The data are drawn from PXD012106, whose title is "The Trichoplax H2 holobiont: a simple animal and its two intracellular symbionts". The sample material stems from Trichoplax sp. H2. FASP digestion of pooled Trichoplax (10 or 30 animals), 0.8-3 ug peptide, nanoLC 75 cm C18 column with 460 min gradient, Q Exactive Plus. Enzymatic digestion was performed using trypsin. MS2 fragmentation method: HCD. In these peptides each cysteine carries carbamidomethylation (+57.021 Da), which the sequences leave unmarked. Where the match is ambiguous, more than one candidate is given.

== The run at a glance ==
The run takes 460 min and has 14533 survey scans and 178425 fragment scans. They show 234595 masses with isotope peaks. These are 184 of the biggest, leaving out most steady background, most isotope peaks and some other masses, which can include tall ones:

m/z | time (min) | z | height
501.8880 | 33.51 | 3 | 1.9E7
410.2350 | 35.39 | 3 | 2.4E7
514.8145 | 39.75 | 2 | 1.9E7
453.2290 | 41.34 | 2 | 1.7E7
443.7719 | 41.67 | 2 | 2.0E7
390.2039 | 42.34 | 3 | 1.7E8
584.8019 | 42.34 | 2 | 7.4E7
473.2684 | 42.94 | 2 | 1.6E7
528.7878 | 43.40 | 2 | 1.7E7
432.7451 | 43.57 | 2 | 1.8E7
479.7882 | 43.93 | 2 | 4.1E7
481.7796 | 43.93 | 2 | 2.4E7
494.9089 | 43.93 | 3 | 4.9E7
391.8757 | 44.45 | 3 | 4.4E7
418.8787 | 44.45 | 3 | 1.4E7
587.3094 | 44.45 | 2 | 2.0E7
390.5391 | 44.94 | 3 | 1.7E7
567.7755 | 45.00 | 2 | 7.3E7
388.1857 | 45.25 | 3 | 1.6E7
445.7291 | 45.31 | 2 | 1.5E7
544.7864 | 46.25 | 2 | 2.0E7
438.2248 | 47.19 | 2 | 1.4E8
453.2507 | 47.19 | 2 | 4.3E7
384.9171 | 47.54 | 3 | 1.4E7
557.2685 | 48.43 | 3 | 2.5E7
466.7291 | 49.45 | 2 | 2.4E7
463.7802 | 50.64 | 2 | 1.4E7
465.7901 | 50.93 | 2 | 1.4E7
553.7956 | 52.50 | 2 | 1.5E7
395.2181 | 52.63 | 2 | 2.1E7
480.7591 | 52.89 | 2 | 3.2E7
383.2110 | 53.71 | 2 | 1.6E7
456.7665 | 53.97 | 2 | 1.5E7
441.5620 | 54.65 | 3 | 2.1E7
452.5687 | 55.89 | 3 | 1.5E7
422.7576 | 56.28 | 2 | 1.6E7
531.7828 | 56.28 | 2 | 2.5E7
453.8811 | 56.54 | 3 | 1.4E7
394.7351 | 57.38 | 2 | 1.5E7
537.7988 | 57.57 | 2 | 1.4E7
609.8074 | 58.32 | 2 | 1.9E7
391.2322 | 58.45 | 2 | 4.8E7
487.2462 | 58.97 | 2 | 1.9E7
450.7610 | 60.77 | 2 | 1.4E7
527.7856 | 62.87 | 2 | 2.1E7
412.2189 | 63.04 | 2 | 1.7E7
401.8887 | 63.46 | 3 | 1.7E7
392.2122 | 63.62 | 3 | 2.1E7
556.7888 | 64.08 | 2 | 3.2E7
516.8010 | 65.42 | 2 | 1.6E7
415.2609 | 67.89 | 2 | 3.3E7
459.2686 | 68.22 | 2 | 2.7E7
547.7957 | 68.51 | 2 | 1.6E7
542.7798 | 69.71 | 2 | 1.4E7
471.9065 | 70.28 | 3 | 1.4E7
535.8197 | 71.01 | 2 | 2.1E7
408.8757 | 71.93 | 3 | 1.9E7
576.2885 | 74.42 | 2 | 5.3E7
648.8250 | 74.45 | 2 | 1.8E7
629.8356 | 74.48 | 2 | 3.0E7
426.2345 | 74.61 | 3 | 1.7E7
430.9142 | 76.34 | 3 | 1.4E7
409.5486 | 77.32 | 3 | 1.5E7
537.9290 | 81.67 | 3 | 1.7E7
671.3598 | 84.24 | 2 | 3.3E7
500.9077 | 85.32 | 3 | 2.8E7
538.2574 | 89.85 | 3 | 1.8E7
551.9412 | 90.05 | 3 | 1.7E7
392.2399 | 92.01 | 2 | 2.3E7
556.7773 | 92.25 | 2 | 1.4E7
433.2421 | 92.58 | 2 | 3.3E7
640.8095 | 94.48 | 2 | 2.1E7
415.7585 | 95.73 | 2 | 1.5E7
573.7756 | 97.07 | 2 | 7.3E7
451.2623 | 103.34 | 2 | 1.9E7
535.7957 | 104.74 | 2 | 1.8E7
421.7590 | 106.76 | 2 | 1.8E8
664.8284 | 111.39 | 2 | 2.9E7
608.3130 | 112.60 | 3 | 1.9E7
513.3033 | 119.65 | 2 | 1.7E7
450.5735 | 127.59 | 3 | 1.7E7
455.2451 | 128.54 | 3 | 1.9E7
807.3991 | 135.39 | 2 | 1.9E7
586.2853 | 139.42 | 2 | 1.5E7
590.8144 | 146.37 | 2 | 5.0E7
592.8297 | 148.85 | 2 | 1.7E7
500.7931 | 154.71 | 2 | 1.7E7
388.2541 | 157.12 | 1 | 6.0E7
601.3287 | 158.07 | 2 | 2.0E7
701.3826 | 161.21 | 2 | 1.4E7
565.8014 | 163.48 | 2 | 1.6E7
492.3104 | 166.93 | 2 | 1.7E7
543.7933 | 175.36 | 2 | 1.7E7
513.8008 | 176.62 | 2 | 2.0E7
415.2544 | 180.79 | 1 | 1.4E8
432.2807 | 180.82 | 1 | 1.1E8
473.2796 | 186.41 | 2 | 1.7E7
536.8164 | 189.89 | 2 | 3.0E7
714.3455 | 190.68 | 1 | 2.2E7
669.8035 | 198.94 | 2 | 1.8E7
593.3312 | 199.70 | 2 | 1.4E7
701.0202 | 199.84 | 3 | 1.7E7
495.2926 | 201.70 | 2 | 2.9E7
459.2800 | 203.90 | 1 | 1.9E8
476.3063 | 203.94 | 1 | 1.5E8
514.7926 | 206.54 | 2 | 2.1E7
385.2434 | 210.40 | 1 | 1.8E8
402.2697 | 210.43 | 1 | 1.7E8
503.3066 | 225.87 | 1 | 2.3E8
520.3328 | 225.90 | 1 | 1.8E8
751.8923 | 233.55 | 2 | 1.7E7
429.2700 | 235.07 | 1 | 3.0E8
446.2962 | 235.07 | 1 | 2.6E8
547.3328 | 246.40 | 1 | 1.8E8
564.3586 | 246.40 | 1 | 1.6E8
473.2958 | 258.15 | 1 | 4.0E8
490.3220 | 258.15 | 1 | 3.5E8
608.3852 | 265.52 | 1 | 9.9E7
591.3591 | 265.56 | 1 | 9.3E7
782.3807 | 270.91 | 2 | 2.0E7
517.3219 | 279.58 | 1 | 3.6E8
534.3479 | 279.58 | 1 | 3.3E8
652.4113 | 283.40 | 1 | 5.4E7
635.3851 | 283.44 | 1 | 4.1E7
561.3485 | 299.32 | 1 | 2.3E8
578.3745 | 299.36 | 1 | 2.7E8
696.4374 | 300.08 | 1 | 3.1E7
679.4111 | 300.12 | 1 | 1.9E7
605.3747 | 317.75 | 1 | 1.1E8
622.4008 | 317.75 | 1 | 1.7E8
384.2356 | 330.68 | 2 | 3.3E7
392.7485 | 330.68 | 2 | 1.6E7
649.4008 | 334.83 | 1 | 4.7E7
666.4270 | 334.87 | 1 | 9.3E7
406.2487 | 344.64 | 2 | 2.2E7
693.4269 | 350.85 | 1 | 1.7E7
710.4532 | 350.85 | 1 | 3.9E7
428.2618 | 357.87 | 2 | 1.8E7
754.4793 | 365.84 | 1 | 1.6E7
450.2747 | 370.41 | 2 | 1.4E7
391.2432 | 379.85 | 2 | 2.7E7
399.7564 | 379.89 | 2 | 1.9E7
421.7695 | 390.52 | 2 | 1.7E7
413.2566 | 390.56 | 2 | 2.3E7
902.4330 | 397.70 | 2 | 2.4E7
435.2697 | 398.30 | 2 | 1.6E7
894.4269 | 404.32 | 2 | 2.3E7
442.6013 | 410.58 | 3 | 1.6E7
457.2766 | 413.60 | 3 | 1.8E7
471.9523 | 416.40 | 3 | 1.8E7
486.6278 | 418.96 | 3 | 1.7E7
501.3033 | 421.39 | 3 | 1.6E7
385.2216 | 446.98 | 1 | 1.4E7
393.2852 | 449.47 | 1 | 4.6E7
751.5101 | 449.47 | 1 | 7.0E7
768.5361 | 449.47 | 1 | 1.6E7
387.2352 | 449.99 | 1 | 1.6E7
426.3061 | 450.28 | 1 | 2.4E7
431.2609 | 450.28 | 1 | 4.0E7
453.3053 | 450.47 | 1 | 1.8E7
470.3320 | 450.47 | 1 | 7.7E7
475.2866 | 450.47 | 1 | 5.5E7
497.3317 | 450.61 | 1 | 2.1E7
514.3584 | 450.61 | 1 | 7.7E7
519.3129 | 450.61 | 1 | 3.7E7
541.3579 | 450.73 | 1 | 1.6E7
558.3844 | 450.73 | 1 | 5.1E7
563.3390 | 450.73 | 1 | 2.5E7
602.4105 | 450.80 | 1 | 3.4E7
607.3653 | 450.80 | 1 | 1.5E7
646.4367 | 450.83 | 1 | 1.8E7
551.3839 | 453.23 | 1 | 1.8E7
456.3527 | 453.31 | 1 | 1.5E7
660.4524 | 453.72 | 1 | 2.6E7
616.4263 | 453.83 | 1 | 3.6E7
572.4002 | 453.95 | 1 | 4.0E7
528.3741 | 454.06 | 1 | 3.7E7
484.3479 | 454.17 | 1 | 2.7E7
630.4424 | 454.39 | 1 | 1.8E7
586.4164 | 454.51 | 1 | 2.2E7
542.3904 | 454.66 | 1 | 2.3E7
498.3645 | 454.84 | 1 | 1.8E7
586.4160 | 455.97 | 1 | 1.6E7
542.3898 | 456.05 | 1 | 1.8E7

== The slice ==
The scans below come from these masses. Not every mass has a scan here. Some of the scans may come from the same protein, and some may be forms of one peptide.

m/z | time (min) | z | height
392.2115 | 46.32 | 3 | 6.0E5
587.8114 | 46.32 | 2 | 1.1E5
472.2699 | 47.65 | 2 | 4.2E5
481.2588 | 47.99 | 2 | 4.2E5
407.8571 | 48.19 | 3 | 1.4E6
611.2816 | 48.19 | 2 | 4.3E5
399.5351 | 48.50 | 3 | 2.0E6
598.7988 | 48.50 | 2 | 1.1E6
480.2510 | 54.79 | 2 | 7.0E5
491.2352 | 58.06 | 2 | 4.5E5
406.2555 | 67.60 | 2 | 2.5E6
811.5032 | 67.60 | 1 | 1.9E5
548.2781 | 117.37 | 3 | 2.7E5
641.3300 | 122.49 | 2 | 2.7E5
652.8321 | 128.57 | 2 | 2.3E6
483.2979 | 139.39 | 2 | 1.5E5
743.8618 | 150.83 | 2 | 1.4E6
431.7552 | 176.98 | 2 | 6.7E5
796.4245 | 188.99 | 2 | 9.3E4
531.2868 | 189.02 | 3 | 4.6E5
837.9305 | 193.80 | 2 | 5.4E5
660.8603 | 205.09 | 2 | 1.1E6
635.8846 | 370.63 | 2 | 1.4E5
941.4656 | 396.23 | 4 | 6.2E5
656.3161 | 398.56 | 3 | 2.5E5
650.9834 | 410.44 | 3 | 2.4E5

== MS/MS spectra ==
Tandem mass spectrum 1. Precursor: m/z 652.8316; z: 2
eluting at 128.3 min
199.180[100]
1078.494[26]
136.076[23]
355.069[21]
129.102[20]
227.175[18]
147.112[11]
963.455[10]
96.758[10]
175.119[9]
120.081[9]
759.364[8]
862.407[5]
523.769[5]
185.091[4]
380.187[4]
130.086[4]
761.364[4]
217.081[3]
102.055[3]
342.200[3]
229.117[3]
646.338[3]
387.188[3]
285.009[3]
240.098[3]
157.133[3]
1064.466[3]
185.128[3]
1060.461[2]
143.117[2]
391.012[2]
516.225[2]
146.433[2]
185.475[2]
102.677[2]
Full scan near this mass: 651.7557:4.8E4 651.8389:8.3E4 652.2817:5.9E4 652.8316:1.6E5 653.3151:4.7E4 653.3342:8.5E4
Proposed sequence: LIDTTDLQEEK (99%)
From: Aminopeptidase (TRIADDRAFT_22803, B3RRX5, Trichoplax adhaerens)
Annotation: Imm-E 102.055, y1-H2O 129.102, y1-NH3 130.086, y1 147.112, a2 199.180, internal DT 217.081, b2 227.175, internal ID 229.117, b3 342.200, y3-H2O 387.188, y4-NH3 516.225, y5 646.338, y6 761.364, y7 862.407, y8 963.455, y9 1078.494

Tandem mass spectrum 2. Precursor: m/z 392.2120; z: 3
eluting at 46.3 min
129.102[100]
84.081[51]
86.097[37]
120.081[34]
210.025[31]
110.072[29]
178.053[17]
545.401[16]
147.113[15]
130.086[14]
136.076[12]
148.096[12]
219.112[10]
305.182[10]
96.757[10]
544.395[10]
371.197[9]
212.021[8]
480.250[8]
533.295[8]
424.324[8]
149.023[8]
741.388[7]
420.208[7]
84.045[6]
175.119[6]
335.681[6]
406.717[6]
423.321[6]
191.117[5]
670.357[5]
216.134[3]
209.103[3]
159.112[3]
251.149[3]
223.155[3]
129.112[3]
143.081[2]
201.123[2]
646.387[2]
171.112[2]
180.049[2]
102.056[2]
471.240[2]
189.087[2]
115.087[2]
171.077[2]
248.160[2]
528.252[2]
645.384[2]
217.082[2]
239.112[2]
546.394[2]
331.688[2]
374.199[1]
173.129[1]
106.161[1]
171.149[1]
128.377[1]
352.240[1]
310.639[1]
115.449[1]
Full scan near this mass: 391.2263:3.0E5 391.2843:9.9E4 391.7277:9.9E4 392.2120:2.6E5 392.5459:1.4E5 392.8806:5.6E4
Proposed sequence: SKFAAHLDGTK (99%)
From: Aminopeptidase (TRIADDRAFT_22803, B3RRX5, Trichoplax adhaerens)
Annotation: Imm-K-NH3 84.081, Imm-L/I 86.097, Imm-H 110.072, Imm-F 120.081, y1-H2O 129.102, y1-NH3 130.086, y1 147.113, b2 216.134, y2 248.160, y3 305.182, y6 2+ 335.681, y7 2+ 371.197, y8 2+ 406.717, y4 420.208, y9-H2O 2+ 471.240, y9 2+ 480.250, y5 533.295, y6 670.357, y7 741.388

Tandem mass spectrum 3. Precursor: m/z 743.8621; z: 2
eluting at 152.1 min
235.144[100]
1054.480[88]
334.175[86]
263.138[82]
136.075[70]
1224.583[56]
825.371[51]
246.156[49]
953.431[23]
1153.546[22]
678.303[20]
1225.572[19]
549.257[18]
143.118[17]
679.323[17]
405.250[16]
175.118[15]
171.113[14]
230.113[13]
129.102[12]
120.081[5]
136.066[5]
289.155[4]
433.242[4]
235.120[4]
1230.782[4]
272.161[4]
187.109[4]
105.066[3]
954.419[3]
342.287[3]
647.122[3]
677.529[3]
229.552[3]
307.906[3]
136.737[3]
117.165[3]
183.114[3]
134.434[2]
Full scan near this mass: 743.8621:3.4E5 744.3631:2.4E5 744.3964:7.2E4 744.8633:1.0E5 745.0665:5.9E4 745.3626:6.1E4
Proposed sequence: YVAVTQFESTDAR (99%)
From: Aminopeptidase (TRIADDRAFT_22803, B3RRX5, Trichoplax adhaerens)
Annotation: Imm-F 120.081, Imm-Y 136.075, internal VA-CO 143.118, internal VA 171.113, y1 175.118, internal TQ 230.113, a2 235.144, y2 246.156, b2 263.138, internal AVT 272.161, b3 334.175, a4 405.250, b4 433.242, y5 549.257, y6 678.303, y7 825.371, y8 953.431, y9 1054.480, y10 1153.546, y11 1224.583

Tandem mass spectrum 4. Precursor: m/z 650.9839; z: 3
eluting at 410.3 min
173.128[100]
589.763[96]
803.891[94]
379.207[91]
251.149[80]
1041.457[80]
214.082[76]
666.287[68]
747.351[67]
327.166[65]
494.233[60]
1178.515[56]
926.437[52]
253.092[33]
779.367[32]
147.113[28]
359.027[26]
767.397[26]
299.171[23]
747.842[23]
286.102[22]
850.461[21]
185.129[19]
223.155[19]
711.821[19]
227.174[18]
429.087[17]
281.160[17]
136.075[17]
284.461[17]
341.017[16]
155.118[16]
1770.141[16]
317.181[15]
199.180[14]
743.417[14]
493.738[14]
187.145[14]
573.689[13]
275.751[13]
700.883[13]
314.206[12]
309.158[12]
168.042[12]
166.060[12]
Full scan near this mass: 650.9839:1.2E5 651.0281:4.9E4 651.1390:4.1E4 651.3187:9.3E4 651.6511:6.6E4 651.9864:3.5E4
Proposed sequence: GSSIIAMLHDFLGDDGFR (99%)
From: Aminopeptidase (TRIADDRAFT_22803, B3RRX5, Trichoplax adhaerens)
Annotation: internal IA 185.129, internal II-CO 199.180, b3-H2O 214.082, internal LH-CO 223.155, internal II 227.174, internal LH 251.149, internal HD 253.092, internal SII 314.206, b4-H2O 327.166, y3 379.207, y4 494.233, y10 2+ 589.763, y6 666.287, y12 2+ 711.821, y13 2+ 747.351, y7 779.367, y14 2+ 803.891, y8 926.437, y9 1041.457, y10 1178.515

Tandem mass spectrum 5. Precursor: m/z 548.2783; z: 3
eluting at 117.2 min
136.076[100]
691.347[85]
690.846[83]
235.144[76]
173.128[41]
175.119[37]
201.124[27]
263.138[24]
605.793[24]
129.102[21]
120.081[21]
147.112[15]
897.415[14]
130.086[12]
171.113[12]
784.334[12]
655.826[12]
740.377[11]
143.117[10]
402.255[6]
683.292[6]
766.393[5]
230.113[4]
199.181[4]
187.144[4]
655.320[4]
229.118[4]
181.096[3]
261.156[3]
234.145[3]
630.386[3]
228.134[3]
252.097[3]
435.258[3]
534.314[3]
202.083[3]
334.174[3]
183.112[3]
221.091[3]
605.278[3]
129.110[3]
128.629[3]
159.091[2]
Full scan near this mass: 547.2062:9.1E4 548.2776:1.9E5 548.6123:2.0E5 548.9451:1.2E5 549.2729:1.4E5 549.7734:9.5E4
Compared with scan 3, the neutral mass is about 156.10 Da heavier. Recurring here: scan 3's b2, b3 and y1. Shifted by that mass: that scan's y2 to 402.255 (y3 here).
Proposed sequence: YVAVTQFESTDARR (90%)
From: Aminopeptidase (TRIADDRAFT_22803, B3RRX5, Trichoplax adhaerens)
Annotation: Imm-F 120.081, Imm-Y 136.076, internal VA-CO 143.117, internal VA 171.113, internal VT-CO 173.128, y1 175.119, internal VT-H2O 183.112, internal VT 201.124, internal TQ 230.113, a2 235.144, b2 263.138, b3 334.174, y3 402.255, y10 2+ 605.793, y11 2+ 655.320, y12 2+ 690.846, y12 2+ M+1 691.347, y13 2+ 740.377

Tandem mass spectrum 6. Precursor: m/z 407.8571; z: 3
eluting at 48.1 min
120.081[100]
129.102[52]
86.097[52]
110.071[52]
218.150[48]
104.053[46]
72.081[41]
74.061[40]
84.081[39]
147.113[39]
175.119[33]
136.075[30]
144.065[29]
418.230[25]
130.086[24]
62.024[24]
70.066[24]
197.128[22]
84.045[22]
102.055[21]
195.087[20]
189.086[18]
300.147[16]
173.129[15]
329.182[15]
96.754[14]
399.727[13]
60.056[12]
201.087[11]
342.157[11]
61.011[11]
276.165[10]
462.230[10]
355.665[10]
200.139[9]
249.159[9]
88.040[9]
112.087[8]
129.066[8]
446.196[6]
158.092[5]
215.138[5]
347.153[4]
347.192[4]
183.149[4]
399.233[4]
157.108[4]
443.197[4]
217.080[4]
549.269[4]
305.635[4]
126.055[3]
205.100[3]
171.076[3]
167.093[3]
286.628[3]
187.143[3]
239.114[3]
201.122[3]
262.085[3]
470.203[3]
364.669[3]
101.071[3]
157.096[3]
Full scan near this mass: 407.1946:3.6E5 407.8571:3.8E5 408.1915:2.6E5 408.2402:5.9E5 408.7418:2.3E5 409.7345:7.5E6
Proposed sequence: FGHTETMAEAK (99%)
From: Aminopeptidase (TRIADDRAFT_22803, B3RRX5, Trichoplax adhaerens)
Annotation: y1 2+ 74.061, Imm-E-H2O 84.045, Imm-K-NH3 84.081, Imm-E 102.055, Imm-M 104.053, Imm-H 110.071, Imm-F 120.081, y1-H2O 129.102, y1-NH3 130.086, y1 147.113, y2-H2O 200.139, y2-NH3 201.122, b2 205.100, y2 218.150, b5 2+ 286.628, y3-H2O 329.182, b3 342.157, y3 347.192, y4 418.230, b4 443.197, y5 549.269

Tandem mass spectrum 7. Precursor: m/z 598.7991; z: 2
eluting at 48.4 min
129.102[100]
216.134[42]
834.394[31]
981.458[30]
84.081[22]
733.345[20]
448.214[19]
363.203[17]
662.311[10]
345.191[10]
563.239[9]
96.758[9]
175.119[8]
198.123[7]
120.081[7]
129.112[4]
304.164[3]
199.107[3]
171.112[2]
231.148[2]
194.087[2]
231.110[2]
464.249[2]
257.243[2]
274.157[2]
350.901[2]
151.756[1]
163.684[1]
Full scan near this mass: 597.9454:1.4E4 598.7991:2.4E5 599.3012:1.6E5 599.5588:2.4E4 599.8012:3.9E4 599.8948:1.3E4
Proposed sequence: SKFTAVDGSER (99%)
From: Aminopeptidase (TRIADDRAFT_22803, B3RRX5, Trichoplax adhaerens)
Annotation: Imm-K-NH3 84.081, Imm-F 120.081, Imm-R 129.112, internal AV 171.112, y1 175.119, b2-H2O 198.123, b2-NH3 199.107, b2 216.134, y2 304.164, b3-H2O 345.191, b3 363.203, y4 448.214, b4 464.249, y5 563.239, y6 662.311, y7 733.345, y8 834.394, y9 981.458

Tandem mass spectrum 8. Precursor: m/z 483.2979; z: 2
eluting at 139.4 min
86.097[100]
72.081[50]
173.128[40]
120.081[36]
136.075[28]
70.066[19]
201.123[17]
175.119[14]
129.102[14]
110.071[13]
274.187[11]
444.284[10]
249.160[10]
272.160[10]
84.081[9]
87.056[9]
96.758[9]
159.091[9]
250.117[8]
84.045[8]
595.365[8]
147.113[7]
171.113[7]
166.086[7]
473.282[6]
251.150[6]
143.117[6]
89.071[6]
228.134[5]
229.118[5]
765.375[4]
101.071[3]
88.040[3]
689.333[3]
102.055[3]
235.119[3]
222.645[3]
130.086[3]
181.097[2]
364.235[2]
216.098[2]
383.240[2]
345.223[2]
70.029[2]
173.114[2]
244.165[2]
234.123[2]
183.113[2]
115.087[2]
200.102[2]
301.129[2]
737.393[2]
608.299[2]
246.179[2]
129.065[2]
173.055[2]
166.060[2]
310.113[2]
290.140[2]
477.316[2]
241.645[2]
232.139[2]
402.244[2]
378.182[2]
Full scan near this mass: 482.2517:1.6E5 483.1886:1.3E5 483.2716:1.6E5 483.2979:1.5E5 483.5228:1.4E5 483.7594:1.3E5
Proposed sequence: SLAVLHLGR (99%)
From: Aminopeptidase (TRIADDRAFT_22803, B3RRX5, Trichoplax adhaerens)
Annotation: Imm-V 72.081, Imm-L/I 86.097, Imm-H 110.071, internal AV-CO 143.117, internal AV 171.113, a2 173.128, y1 175.119, b2-H2O 183.113, b2 201.123, y2 232.139, y4 2+ 241.645, a3 244.165, b3 272.160, y3 345.223, y7 2+ 383.240, y5 595.365
Looks chimeric with: IHILPGTGGEAQVR [z=3] - b2 251.150, y2 274.187, b3 364.235, y3 402.244, y4 473.282, b4 477.316

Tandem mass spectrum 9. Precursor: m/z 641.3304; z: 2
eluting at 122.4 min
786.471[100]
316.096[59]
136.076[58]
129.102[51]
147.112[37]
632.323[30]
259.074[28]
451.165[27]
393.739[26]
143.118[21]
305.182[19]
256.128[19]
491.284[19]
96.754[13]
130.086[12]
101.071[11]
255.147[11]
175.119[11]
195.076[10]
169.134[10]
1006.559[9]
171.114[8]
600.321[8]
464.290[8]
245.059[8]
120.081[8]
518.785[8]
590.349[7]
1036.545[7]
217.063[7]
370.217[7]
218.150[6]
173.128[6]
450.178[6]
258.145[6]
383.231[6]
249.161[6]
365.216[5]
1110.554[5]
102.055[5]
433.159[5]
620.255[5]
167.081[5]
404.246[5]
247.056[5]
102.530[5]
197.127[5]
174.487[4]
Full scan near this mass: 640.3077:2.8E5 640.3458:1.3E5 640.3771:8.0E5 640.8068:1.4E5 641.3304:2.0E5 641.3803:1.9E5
Proposed sequence: QM(ox)GYPVVSVSAK (99%)
From: Aminopeptidase (TRIADDRAFT_22803, B3RRX5, Trichoplax adhaerens)
Annotation: a1 101.071, y1-H2O 129.102, y1-NH3 130.086, Imm-Y 136.076, y1 147.112, internal PV-CO 169.134, internal PV 197.127, y2 218.150, internal VSA 258.145, b2-NH3 259.074, y3 305.182, b3-NH3 316.096, internal PVVS 383.231, y8 2+ 393.739, y4 404.246, y5 491.284, y6 590.349, precursor-H2O 2+ 632.323, y8 786.471, y10 1006.559

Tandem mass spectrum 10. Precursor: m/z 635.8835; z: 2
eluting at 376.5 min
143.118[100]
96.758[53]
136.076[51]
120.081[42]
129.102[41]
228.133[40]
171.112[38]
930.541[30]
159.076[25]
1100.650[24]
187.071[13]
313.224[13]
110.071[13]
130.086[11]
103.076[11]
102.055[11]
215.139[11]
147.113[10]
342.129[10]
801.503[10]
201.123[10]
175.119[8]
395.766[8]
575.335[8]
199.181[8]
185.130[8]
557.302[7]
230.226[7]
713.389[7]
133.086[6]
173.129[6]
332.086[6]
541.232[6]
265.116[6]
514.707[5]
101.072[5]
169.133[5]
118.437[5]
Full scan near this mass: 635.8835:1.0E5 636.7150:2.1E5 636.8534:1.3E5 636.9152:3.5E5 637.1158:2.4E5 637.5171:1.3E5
Proposed sequence: AVGIELLTDIVK (99%)
From: Aminopeptidase (TRIADDRAFT_22803, B3RRX5, Trichoplax adhaerens)
Annotation: Imm-E 102.055, y1-H2O 129.102, y1-NH3 130.086, a2 143.118, y1 147.113, b2 171.112, internal LT 215.139, b3 228.133, y5 575.335, y7 801.503, y8 930.541, y10 1100.650

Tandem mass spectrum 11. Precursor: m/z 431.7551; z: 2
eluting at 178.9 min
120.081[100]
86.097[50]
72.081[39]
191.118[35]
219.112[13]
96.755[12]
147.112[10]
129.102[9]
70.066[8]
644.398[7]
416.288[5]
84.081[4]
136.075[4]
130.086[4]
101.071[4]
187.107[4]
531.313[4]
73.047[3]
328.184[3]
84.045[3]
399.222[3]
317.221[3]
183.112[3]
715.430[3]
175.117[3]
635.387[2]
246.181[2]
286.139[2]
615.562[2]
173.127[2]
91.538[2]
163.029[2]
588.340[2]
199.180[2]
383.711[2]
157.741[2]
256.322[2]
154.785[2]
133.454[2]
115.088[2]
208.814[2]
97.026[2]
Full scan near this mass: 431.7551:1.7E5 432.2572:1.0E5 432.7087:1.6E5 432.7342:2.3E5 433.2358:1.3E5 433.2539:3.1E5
Proposed sequence: FALDVAVK (99%)
From: Aminopeptidase (TRIADDRAFT_22803, B3RRX5, Trichoplax adhaerens)
Annotation: Imm-V 72.081, Imm-K-NH3 84.081, Imm-L/I 86.097, Imm-F 120.081, y1-H2O 129.102, y1-NH3 130.086, y1 147.112, a2 191.118, b2 219.112, y2 246.181, internal DVA 286.139, y3 317.221, internal LDV 328.184, internal ALDV 399.222, y4 416.288, y5 531.313, y6 644.398, y7 715.430

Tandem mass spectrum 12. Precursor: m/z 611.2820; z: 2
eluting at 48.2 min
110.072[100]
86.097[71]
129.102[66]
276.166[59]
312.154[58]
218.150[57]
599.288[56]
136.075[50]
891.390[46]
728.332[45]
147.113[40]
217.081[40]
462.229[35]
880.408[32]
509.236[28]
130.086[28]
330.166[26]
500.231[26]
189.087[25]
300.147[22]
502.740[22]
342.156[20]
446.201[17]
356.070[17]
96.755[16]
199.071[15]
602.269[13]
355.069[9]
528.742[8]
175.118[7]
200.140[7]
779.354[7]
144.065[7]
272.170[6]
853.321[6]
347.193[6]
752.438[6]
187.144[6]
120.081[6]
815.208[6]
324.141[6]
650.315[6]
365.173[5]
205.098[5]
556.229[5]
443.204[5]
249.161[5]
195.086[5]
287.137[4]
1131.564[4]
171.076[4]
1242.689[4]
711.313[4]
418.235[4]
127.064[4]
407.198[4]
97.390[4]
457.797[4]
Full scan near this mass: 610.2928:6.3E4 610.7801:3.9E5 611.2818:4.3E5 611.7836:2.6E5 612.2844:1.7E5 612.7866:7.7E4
Same neutral mass as scan 6, in a different charge state and at about the same time. Shared peaks include scan 6's b2, b3, b4, y1, y2, y3 and y4.
Proposed sequence: FGHTETMAEAK (99%)
From: Aminopeptidase (TRIADDRAFT_22803, B3RRX5, Trichoplax adhaerens)
Annotation: Imm-H 110.072, Imm-F 120.081, y1-H2O 129.102, y1-NH3 130.086, y1 147.113, y2-H2O 200.140, b2 205.098, y2 218.150, b3-H2O 324.141, y3-NH3 330.166, b3 342.156, y3 347.193, y4 418.235, b4 443.204, y9-H2O 2+ 500.231, y9 2+ 509.236, y10-H2O 2+ 528.742, precursor-H2O 2+ 602.269, y6 650.315, y7 779.354, y8 880.408
Looks chimeric with: DTLYEHGETR [z=2] - y1 175.118, b2 217.081, y2 276.166, y4 462.229, y5 599.288, y6 728.332, y7 891.390

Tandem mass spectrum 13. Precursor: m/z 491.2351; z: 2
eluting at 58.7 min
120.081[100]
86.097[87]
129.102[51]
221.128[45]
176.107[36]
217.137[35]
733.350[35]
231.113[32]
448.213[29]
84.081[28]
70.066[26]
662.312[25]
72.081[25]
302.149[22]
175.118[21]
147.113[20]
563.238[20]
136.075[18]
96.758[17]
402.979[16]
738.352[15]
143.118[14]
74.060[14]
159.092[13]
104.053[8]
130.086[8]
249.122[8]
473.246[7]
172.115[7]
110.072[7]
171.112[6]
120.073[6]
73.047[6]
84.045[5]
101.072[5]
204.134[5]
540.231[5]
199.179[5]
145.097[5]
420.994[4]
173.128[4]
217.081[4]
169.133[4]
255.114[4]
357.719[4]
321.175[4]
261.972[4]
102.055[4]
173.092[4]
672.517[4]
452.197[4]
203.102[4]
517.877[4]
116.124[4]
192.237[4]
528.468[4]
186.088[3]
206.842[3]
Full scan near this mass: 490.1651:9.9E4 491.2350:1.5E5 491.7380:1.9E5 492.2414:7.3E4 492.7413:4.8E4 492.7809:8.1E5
Relative to scan 7, this peptide measures about 215.13 Da lighter. Recurring here: scan 7's y1, y4, y5, y6 and y7. Moved by the same mass: scan 7's b4 to 249.122 (b2 here).
Proposed sequence: FTAVDGSER (99%)
From: Aminopeptidase (TRIADDRAFT_22803, B3RRX5, Trichoplax adhaerens)
Annotation: Imm-V 72.081, Imm-T 74.060, Imm-E-H2O 84.045, Imm-E 102.055, Imm-F 120.081, y1 175.118, a2 221.128, b2-H2O 231.113, b2 249.122, b3-H2O 302.149, y4 448.213, y5 563.238, y6 662.312, y7 733.350

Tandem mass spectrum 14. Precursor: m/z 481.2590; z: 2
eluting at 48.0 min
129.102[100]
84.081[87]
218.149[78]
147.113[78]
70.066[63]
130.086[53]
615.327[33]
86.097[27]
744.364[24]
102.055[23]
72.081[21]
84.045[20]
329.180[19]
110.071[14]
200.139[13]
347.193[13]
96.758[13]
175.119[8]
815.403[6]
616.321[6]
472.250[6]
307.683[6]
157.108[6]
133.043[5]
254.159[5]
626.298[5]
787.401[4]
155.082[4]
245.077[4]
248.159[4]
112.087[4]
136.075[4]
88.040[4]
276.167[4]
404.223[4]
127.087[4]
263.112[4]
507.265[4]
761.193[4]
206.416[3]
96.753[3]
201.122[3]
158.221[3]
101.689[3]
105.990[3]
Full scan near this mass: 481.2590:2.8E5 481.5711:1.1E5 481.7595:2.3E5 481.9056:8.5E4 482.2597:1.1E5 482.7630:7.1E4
Proposed sequence: RPFVDEAK (95%)
From: HMG box domain-containing protein (TRIADDRAFT_19608, B3RIY2, Trichoplax adhaerens)
Annotation: Imm-P 70.066, Imm-V 72.081, Imm-E-H2O 84.045, Imm-K-NH3 84.081, Imm-D 88.040, Imm-E 102.055, Imm-R-NH3 112.087, y1-H2O 129.102, y1-NH3 130.086, y1 147.113, y2-H2O 200.139, y2-NH3 201.122, y2 218.149, internal DE 245.077, b2 254.159, y3-H2O 329.180, y3 347.193, precursor-H2O 2+ 472.250, b5 615.327, b6 744.364, y7-H2O 787.401, b7 815.403

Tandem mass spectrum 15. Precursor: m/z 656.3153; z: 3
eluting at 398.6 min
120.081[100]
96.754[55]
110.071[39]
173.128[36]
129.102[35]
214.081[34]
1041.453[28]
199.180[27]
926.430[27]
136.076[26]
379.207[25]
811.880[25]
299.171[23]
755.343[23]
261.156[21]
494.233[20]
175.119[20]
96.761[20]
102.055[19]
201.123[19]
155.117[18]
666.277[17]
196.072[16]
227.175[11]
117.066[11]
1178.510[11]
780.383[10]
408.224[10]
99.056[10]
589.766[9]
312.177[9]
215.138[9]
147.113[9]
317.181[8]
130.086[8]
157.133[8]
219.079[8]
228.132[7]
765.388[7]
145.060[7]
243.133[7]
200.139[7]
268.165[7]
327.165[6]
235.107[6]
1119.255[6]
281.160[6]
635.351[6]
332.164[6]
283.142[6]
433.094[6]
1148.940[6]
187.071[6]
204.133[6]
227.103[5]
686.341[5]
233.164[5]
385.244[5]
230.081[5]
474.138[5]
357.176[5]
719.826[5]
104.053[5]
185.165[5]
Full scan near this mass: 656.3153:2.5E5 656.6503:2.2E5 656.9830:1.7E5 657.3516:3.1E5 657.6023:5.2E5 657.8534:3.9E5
Relative to scan 4, the neutral mass is about 15.99 Da heavier. Shared peaks include scan 4's y3, y4, y6, y8, y9, y10 and y10 2+. Shifted by that mass, divided by the ion's charge: that scan's y12 2+ to 719.826, y13 2+ to 755.343, y14 2+ to 811.880.
Proposed sequence: GSSIIAM(ox)LHDFLGDDGFR (99%)
From: Aminopeptidase (TRIADDRAFT_22803, B3RRX5, Trichoplax adhaerens)
Annotation: Imm-M 104.053, Imm-H 110.071, a2 117.066, Imm-F 120.081, b2 145.060, internal SI-CO 173.128, y1 175.119, internal II-CO 199.180, internal SI 201.123, b3-H2O 214.081, internal AM(ox) 219.079, internal II 227.175, internal FL-CO 233.164, internal FL 261.156, b4-H2O 327.165, internal IAM(ox) 332.164, y3 379.207, internal SIIA 385.244, y4 494.233, y10 2+ 589.766, y6 666.277, y12 2+ 719.826, y13 2+ 755.343, y14 2+ 811.880, y8 926.430, y9 1041.453, y10 1178.510

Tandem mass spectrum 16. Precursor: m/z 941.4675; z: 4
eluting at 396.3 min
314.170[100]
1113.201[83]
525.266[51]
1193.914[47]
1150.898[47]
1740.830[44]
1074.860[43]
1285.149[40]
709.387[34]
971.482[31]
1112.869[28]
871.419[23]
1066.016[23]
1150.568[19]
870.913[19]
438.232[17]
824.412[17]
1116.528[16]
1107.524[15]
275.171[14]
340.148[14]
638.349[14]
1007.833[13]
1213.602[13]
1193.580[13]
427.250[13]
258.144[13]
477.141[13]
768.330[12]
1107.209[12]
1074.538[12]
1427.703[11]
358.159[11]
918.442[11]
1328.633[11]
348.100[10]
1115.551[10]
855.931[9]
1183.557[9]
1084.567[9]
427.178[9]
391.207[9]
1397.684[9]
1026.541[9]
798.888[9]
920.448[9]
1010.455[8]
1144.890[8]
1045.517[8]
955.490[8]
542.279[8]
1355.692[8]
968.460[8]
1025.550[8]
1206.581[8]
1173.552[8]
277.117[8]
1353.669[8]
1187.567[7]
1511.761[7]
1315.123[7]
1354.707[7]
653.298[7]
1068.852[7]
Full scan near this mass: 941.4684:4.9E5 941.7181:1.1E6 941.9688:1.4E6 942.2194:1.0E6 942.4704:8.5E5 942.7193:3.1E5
Proposed sequence: ALELDSLNNSHPIEVPVGHPSEVDEIFDAISYQK (99%)
From: Aminopeptidase (TRIADDRAFT_22803, B3RRX5, Trichoplax adhaerens)
Annotation: y2-NH3 258.144, y2 275.171, b3 314.170, internal ELD-H2O 340.148, internal ELD 358.159, internal PVGH 391.207, b4 427.250, y3 438.232, y4 525.266, b5 542.279, y5 638.349, y6 709.387, y7 824.412, y15 2+ 870.913, y15 2+ M+1 871.419, y8 971.482, y27 3+ 1007.833, y28 3+ 1045.517, y19 2+ 1066.016, y29 3+ 1074.538, y9 1084.567, y30 3+ 1112.869, y30 3+ M+1 1113.201, y20 2+ 1115.551, y31 3+ 1150.568, y31 3+ M+1 1150.898, y32 3+ 1193.580, y32 3+ M+1 1193.914, y10 1213.602, y23 2+ 1285.149, y11 1328.633, y24 2+ 1353.669, y12 1427.703, y15 1740.830

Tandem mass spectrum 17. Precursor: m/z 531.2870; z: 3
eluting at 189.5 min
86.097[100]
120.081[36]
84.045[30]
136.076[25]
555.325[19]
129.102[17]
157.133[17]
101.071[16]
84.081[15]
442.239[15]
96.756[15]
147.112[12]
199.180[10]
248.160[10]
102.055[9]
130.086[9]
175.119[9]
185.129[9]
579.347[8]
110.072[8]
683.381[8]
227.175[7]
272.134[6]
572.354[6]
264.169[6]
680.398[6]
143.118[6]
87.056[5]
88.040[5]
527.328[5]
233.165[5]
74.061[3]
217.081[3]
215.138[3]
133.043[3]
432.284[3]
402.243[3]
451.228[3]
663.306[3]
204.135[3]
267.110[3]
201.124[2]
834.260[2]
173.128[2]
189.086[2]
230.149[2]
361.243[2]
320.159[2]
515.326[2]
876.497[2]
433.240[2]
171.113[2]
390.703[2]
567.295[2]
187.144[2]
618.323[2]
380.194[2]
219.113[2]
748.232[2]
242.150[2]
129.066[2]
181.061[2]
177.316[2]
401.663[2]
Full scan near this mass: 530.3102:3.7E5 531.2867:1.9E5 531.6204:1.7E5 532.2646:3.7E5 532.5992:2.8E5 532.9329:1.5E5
Proposed sequence: DRLGLQNDTFALTK (99%)
From: Aminopeptidase (TRIADDRAFT_22803, B3RRX5, Trichoplax adhaerens)
Annotation: y1 2+ 74.061, Imm-Q-NH3 84.045, Imm-K-NH3 84.081, Imm-L/I 86.097, Imm-N 87.056, a1 88.040, Imm-Q 101.071, Imm-F 120.081, y1-H2O 129.102, y1-NH3 130.086, internal LG-CO 143.118, y1 147.112, internal AL-CO 157.133, internal LG 171.113, internal AL 185.129, internal LT-CO 187.144, internal DT-CO 189.086, internal LT 215.138, internal DT 217.081, internal FA 219.113, y2-H2O 230.149, internal LQ 242.150, y2 248.160, b2 272.134, internal TFA 320.159, y3 361.243, b7-NH3 2+ 390.703, y4 432.284, internal TFAL 433.240, b4 442.239, a5 527.328, b5 555.325, y10-NH3 2+ 567.295, y5 579.347, y6 680.398, b6 683.381

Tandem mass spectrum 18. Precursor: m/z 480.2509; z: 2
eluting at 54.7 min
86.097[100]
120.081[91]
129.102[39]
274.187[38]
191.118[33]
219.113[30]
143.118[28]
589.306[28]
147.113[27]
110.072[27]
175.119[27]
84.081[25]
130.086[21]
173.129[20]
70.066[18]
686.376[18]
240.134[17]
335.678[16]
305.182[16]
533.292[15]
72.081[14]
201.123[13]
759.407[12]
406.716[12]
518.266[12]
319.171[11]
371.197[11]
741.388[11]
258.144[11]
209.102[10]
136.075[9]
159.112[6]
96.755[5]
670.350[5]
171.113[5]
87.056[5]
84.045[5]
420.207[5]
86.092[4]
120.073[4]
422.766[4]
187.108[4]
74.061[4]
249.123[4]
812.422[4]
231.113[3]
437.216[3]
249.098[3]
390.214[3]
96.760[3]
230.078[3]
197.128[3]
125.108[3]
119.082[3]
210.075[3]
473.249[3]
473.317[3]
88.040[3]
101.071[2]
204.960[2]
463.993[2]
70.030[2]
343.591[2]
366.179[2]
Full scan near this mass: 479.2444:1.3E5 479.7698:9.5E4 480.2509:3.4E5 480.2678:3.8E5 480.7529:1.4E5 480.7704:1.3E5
Against scan 2, this peptide measures about 215.13 Da lighter. Shared peaks include scan 2's y3, y4, y5, y6, y6 2+, y7, y7 2+ and y8 2+.
Proposed sequence: FAAHLDGTK (99%)
From: Aminopeptidase (TRIADDRAFT_22803, B3RRX5, Trichoplax adhaerens)
Annotation: Imm-T 74.061, Imm-K-NH3 84.081, Imm-L/I 86.097, Imm-D 88.040, Imm-H 110.072, Imm-F 120.081, y1-H2O 129.102, y1-NH3 130.086, y1 147.113, a2 191.118, internal AH 209.102, b2 219.113, y5-H2O 2+ 258.144, y3 305.182, y6 2+ 335.678, internal HLD 366.179, y7 2+ 371.197, y8 2+ 406.716, y4 420.207, internal AHLD 437.216, y5 533.292, y6 670.350, y7 741.388, y8 812.422

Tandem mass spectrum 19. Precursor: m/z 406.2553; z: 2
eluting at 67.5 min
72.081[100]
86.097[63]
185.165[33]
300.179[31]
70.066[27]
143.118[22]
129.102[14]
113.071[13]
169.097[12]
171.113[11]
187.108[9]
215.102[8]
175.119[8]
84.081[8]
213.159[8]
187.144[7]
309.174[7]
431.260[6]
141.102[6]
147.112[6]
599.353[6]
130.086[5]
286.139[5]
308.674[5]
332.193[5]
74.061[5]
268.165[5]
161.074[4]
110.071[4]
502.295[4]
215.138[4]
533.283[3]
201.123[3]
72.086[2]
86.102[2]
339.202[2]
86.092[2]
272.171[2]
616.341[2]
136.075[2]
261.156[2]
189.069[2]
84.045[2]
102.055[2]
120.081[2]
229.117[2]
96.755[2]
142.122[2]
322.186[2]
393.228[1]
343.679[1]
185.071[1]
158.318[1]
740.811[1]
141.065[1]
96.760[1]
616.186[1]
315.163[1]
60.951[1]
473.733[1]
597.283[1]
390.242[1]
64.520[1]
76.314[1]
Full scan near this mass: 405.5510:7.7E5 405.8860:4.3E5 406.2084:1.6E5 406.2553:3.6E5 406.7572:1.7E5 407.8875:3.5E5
Proposed sequence: LVPAVANK (99%)
From: Aminopeptidase (TRIADDRAFT_22803, B3RRX5, Trichoplax adhaerens)
Annotation: Imm-P 70.066, Imm-V 72.081, Imm-K-NH3 84.081, Imm-L/I 86.097, y1-H2O 129.102, y1-NH3 130.086, internal PA-CO 141.102, internal AV-CO 143.118, y1 147.112, internal PA 169.097, internal AV 171.113, a2 185.165, b2 213.159, y2 261.156, internal VPA 268.165, y6 2+ 300.179, y3-NH3 315.163, y3 332.193, internal PAVA 339.202, y4 431.260, y5 502.295, y6 599.353

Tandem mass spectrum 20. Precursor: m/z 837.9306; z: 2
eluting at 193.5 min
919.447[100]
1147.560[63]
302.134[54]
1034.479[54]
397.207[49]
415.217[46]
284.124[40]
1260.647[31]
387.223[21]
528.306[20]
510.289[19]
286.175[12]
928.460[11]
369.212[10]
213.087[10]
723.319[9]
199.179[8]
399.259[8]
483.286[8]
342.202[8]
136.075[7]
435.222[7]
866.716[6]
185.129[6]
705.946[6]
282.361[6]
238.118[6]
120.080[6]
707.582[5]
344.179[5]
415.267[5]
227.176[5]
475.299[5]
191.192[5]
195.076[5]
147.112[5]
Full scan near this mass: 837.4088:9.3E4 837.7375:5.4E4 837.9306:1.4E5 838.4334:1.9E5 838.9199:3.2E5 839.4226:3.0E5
Proposed sequence: ETALLIDPVNSSSSNK (99%)
From: Aminopeptidase (TRIADDRAFT_22803, B3RRX5, Trichoplax adhaerens)
Annotation: y1 147.112, internal AL 185.129, internal LL-CO 199.179, b2-H2O 213.087, internal LL 227.176, b3-H2O 284.124, internal TAL 286.175, b3 302.134, internal LID 342.202, a4 387.223, b4-H2O 397.207, internal TALL 399.259, b4 415.217, y4 435.222, b5-H2O 510.289, b5 528.306, y7 723.319, y9 919.447, y10 1034.479, y11 1147.560, y12 1260.647

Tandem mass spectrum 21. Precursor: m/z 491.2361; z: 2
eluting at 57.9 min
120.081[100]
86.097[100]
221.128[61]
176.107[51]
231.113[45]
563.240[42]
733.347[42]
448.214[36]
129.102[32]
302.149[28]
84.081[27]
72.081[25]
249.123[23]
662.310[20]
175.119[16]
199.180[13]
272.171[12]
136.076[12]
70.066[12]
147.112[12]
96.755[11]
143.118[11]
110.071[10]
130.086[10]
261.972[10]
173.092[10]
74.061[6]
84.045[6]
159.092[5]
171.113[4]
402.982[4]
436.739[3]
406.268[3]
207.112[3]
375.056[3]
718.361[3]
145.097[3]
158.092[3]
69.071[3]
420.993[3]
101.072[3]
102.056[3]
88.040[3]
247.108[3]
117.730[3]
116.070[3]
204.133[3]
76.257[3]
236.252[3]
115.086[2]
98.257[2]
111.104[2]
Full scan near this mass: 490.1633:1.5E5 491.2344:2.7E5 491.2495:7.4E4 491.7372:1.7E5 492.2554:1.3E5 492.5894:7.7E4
Same precursor as scan 13. Shared peaks include scan 13's b2, y1, y4, y5, y6 and y7.
Proposed sequence: FTAVDGSER (99%)
From: Aminopeptidase (TRIADDRAFT_22803, B3RRX5, Trichoplax adhaerens)
Annotation: Imm-V 72.081, Imm-T 74.061, Imm-E-H2O 84.045, Imm-D 88.040, Imm-E 102.056, Imm-F 120.081, internal AV-CO 143.118, internal TA-CO 145.097, y1-NH3 158.092, internal AV 171.113, internal TA 173.092, y1 175.119, a2 221.128, b2-H2O 231.113, b2 249.123, b3-H2O 302.149, y4 448.214, y5 563.240, y6 662.310, y7 733.347

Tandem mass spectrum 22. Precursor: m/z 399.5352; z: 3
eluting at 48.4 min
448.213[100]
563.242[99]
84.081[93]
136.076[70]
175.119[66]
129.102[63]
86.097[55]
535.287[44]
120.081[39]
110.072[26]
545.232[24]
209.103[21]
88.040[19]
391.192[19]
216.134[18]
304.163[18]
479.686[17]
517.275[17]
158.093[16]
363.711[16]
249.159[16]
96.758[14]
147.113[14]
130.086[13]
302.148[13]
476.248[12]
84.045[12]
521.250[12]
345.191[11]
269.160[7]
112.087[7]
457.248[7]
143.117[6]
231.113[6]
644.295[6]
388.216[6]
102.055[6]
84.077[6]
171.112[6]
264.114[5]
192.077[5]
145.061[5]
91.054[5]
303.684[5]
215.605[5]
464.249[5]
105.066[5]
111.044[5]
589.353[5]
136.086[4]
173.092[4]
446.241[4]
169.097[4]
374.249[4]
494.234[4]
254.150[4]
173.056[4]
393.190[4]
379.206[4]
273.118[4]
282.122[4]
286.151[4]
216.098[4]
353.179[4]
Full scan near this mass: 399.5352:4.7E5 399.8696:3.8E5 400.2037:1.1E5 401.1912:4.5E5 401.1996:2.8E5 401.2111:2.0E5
Same neutral mass as scan 7, in a different charge state and at about the same time. The peaks in common include scan 7's b2, b4, y1, y2, y4 and y5.
Proposed sequence: SKFTAVDGSER (99%)
From: Aminopeptidase (TRIADDRAFT_22803, B3RRX5, Trichoplax adhaerens)
Annotation: Imm-E-H2O 84.045, Imm-K-NH3 84.081, Imm-D 88.040, Imm-E 102.055, Imm-R-NH3 112.087, Imm-F 120.081, internal AV-CO 143.117, internal GS 145.061, y1-NH3 158.093, internal AV 171.112, internal DG 173.056, internal TA 173.092, y1 175.119, y4-H2O 2+ 215.605, y4-NH3 2+ 216.098, b2 216.134, y5-H2O 2+ 273.118, y5 2+ 282.122, y2-H2O 286.151, y2 304.163, b3-H2O 345.191, y3 391.192, b4-H2O 446.241, y4 448.213, b4 464.249, b5-H2O 517.275, b5 535.287, y5-H2O 545.232, y5 563.242, y6-H2O 644.295

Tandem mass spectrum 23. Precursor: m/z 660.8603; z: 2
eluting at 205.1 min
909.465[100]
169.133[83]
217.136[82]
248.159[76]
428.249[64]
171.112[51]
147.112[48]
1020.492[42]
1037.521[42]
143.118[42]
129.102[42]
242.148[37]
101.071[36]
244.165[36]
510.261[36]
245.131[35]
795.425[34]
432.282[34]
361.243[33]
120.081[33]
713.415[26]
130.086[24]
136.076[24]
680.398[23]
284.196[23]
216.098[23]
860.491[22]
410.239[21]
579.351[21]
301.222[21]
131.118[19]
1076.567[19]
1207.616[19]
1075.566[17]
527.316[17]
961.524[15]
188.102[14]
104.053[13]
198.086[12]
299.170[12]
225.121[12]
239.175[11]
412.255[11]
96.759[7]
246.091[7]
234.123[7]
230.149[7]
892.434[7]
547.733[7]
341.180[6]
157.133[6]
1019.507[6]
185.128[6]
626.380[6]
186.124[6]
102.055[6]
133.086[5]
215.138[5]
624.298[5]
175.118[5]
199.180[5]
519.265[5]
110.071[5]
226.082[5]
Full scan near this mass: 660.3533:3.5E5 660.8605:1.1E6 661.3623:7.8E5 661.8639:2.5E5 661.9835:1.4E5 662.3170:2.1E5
Against scan 17, the neutral mass is about 271.13 Da lighter. The peaks in common include that scan's y1, y2, y3, y4, y5 and y6. Shifted by that mass: scan 17's b4 to 171.112 (b2 here), b5 to 284.196 (b3 here), b6 to 412.255 (b4 here).
Proposed sequence: LGLQNDTFALTK (99%)
From: Aminopeptidase (TRIADDRAFT_22803, B3RRX5, Trichoplax adhaerens)
Annotation: Imm-Q 101.071, Imm-F 120.081, y1-H2O 129.102, y1-NH3 130.086, a2 143.118, y1 147.112, internal AL-CO 157.133, b2 171.112, internal AL 185.128, internal LT 215.138, y2-H2O 230.149, internal LQ 242.148, y2 248.159, b3 284.196, internal GLQ 299.170, y3 361.243, b4 412.255, y4 432.282, y9-H2O 2+ 510.261, y9 2+ 519.265, y5 579.351, b6-NH3 624.298, y6 680.398, y7 795.425, y8-NH3 892.434, y8 909.465, y9-H2O 1019.507, y9-NH3 1020.492, y9 1037.521, y11 1207.616

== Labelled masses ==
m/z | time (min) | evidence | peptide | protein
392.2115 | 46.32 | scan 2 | SKFAAHLDGTK | Aminopeptidase (B3RRX5)
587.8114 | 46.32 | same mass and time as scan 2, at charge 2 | SKFAAHLDGTK | Aminopeptidase (B3RRX5)
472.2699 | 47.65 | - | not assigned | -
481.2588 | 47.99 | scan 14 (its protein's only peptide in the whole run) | RPFVDEAK | HMG box domain-containing protein (B3RIY2) (rests on one peptide)
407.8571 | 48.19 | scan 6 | FGHTETMAEAK | Aminopeptidase (B3RRX5)
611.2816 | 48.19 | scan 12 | FGHTETMAEAK | Aminopeptidase (B3RRX5)
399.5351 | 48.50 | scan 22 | SKFTAVDGSER | Aminopeptidase (B3RRX5)
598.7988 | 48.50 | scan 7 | SKFTAVDGSER | Aminopeptidase (B3RRX5)
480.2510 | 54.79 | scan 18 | FAAHLDGTK | Aminopeptidase (B3RRX5)
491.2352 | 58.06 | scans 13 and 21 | FTAVDGSER | Aminopeptidase (B3RRX5)
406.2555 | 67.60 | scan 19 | LVPAVANK | Aminopeptidase (B3RRX5)
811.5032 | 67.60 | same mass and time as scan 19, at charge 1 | LVPAVANK | Aminopeptidase (B3RRX5)
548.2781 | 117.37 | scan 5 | YVAVTQFESTDARR | Aminopeptidase (B3RRX5)
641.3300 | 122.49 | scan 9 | QM(ox)GYPVVSVSAK | Aminopeptidase (B3RRX5)
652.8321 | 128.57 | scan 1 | LIDTTDLQEEK | Aminopeptidase (B3RRX5)
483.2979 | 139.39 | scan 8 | SLAVLHLGR | Aminopeptidase (B3RRX5)
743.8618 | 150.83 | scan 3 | YVAVTQFESTDAR | Aminopeptidase (B3RRX5)
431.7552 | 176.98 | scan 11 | FALDVAVK | Aminopeptidase (B3RRX5)
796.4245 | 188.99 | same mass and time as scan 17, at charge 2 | DRLGLQNDTFALTK | Aminopeptidase (B3RRX5)
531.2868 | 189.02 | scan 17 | DRLGLQNDTFALTK | Aminopeptidase (B3RRX5)
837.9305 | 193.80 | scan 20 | ETALLIDPVNSSSSNK | Aminopeptidase (B3RRX5)
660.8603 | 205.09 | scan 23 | LGLQNDTFALTK | Aminopeptidase (B3RRX5)
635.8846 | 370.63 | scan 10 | AVGIELLTDIVK | Aminopeptidase (B3RRX5)
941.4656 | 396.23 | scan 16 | ALELDSLNNSHPIEVPVGHPSEVDEIFDAISYQK | Aminopeptidase (B3RRX5)
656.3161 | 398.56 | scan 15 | GSSIIAM(ox)LHDFLGDDGFR | Aminopeptidase (B3RRX5)
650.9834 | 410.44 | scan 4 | GSSIIAMLHDFLGDDGFR | Aminopeptidase (B3RRX5)

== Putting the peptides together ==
- Scans 1, 2, 3, 4, 5, 6, 7, 8, 9, 10, 11, 12, 13, 15, 16, 17, 18, 19, 20, 21, 22 and 23: 18 peptides of Aminopeptidase (TRIADDRAFT_22803, B3RRX5, Trichoplax adhaerens). These scans cover residues 122-146, 243-250, 291-306, 370-421, 463-474, 564-571, 577-590, 640-651, 670-700 and 729-739 of its 881 residues.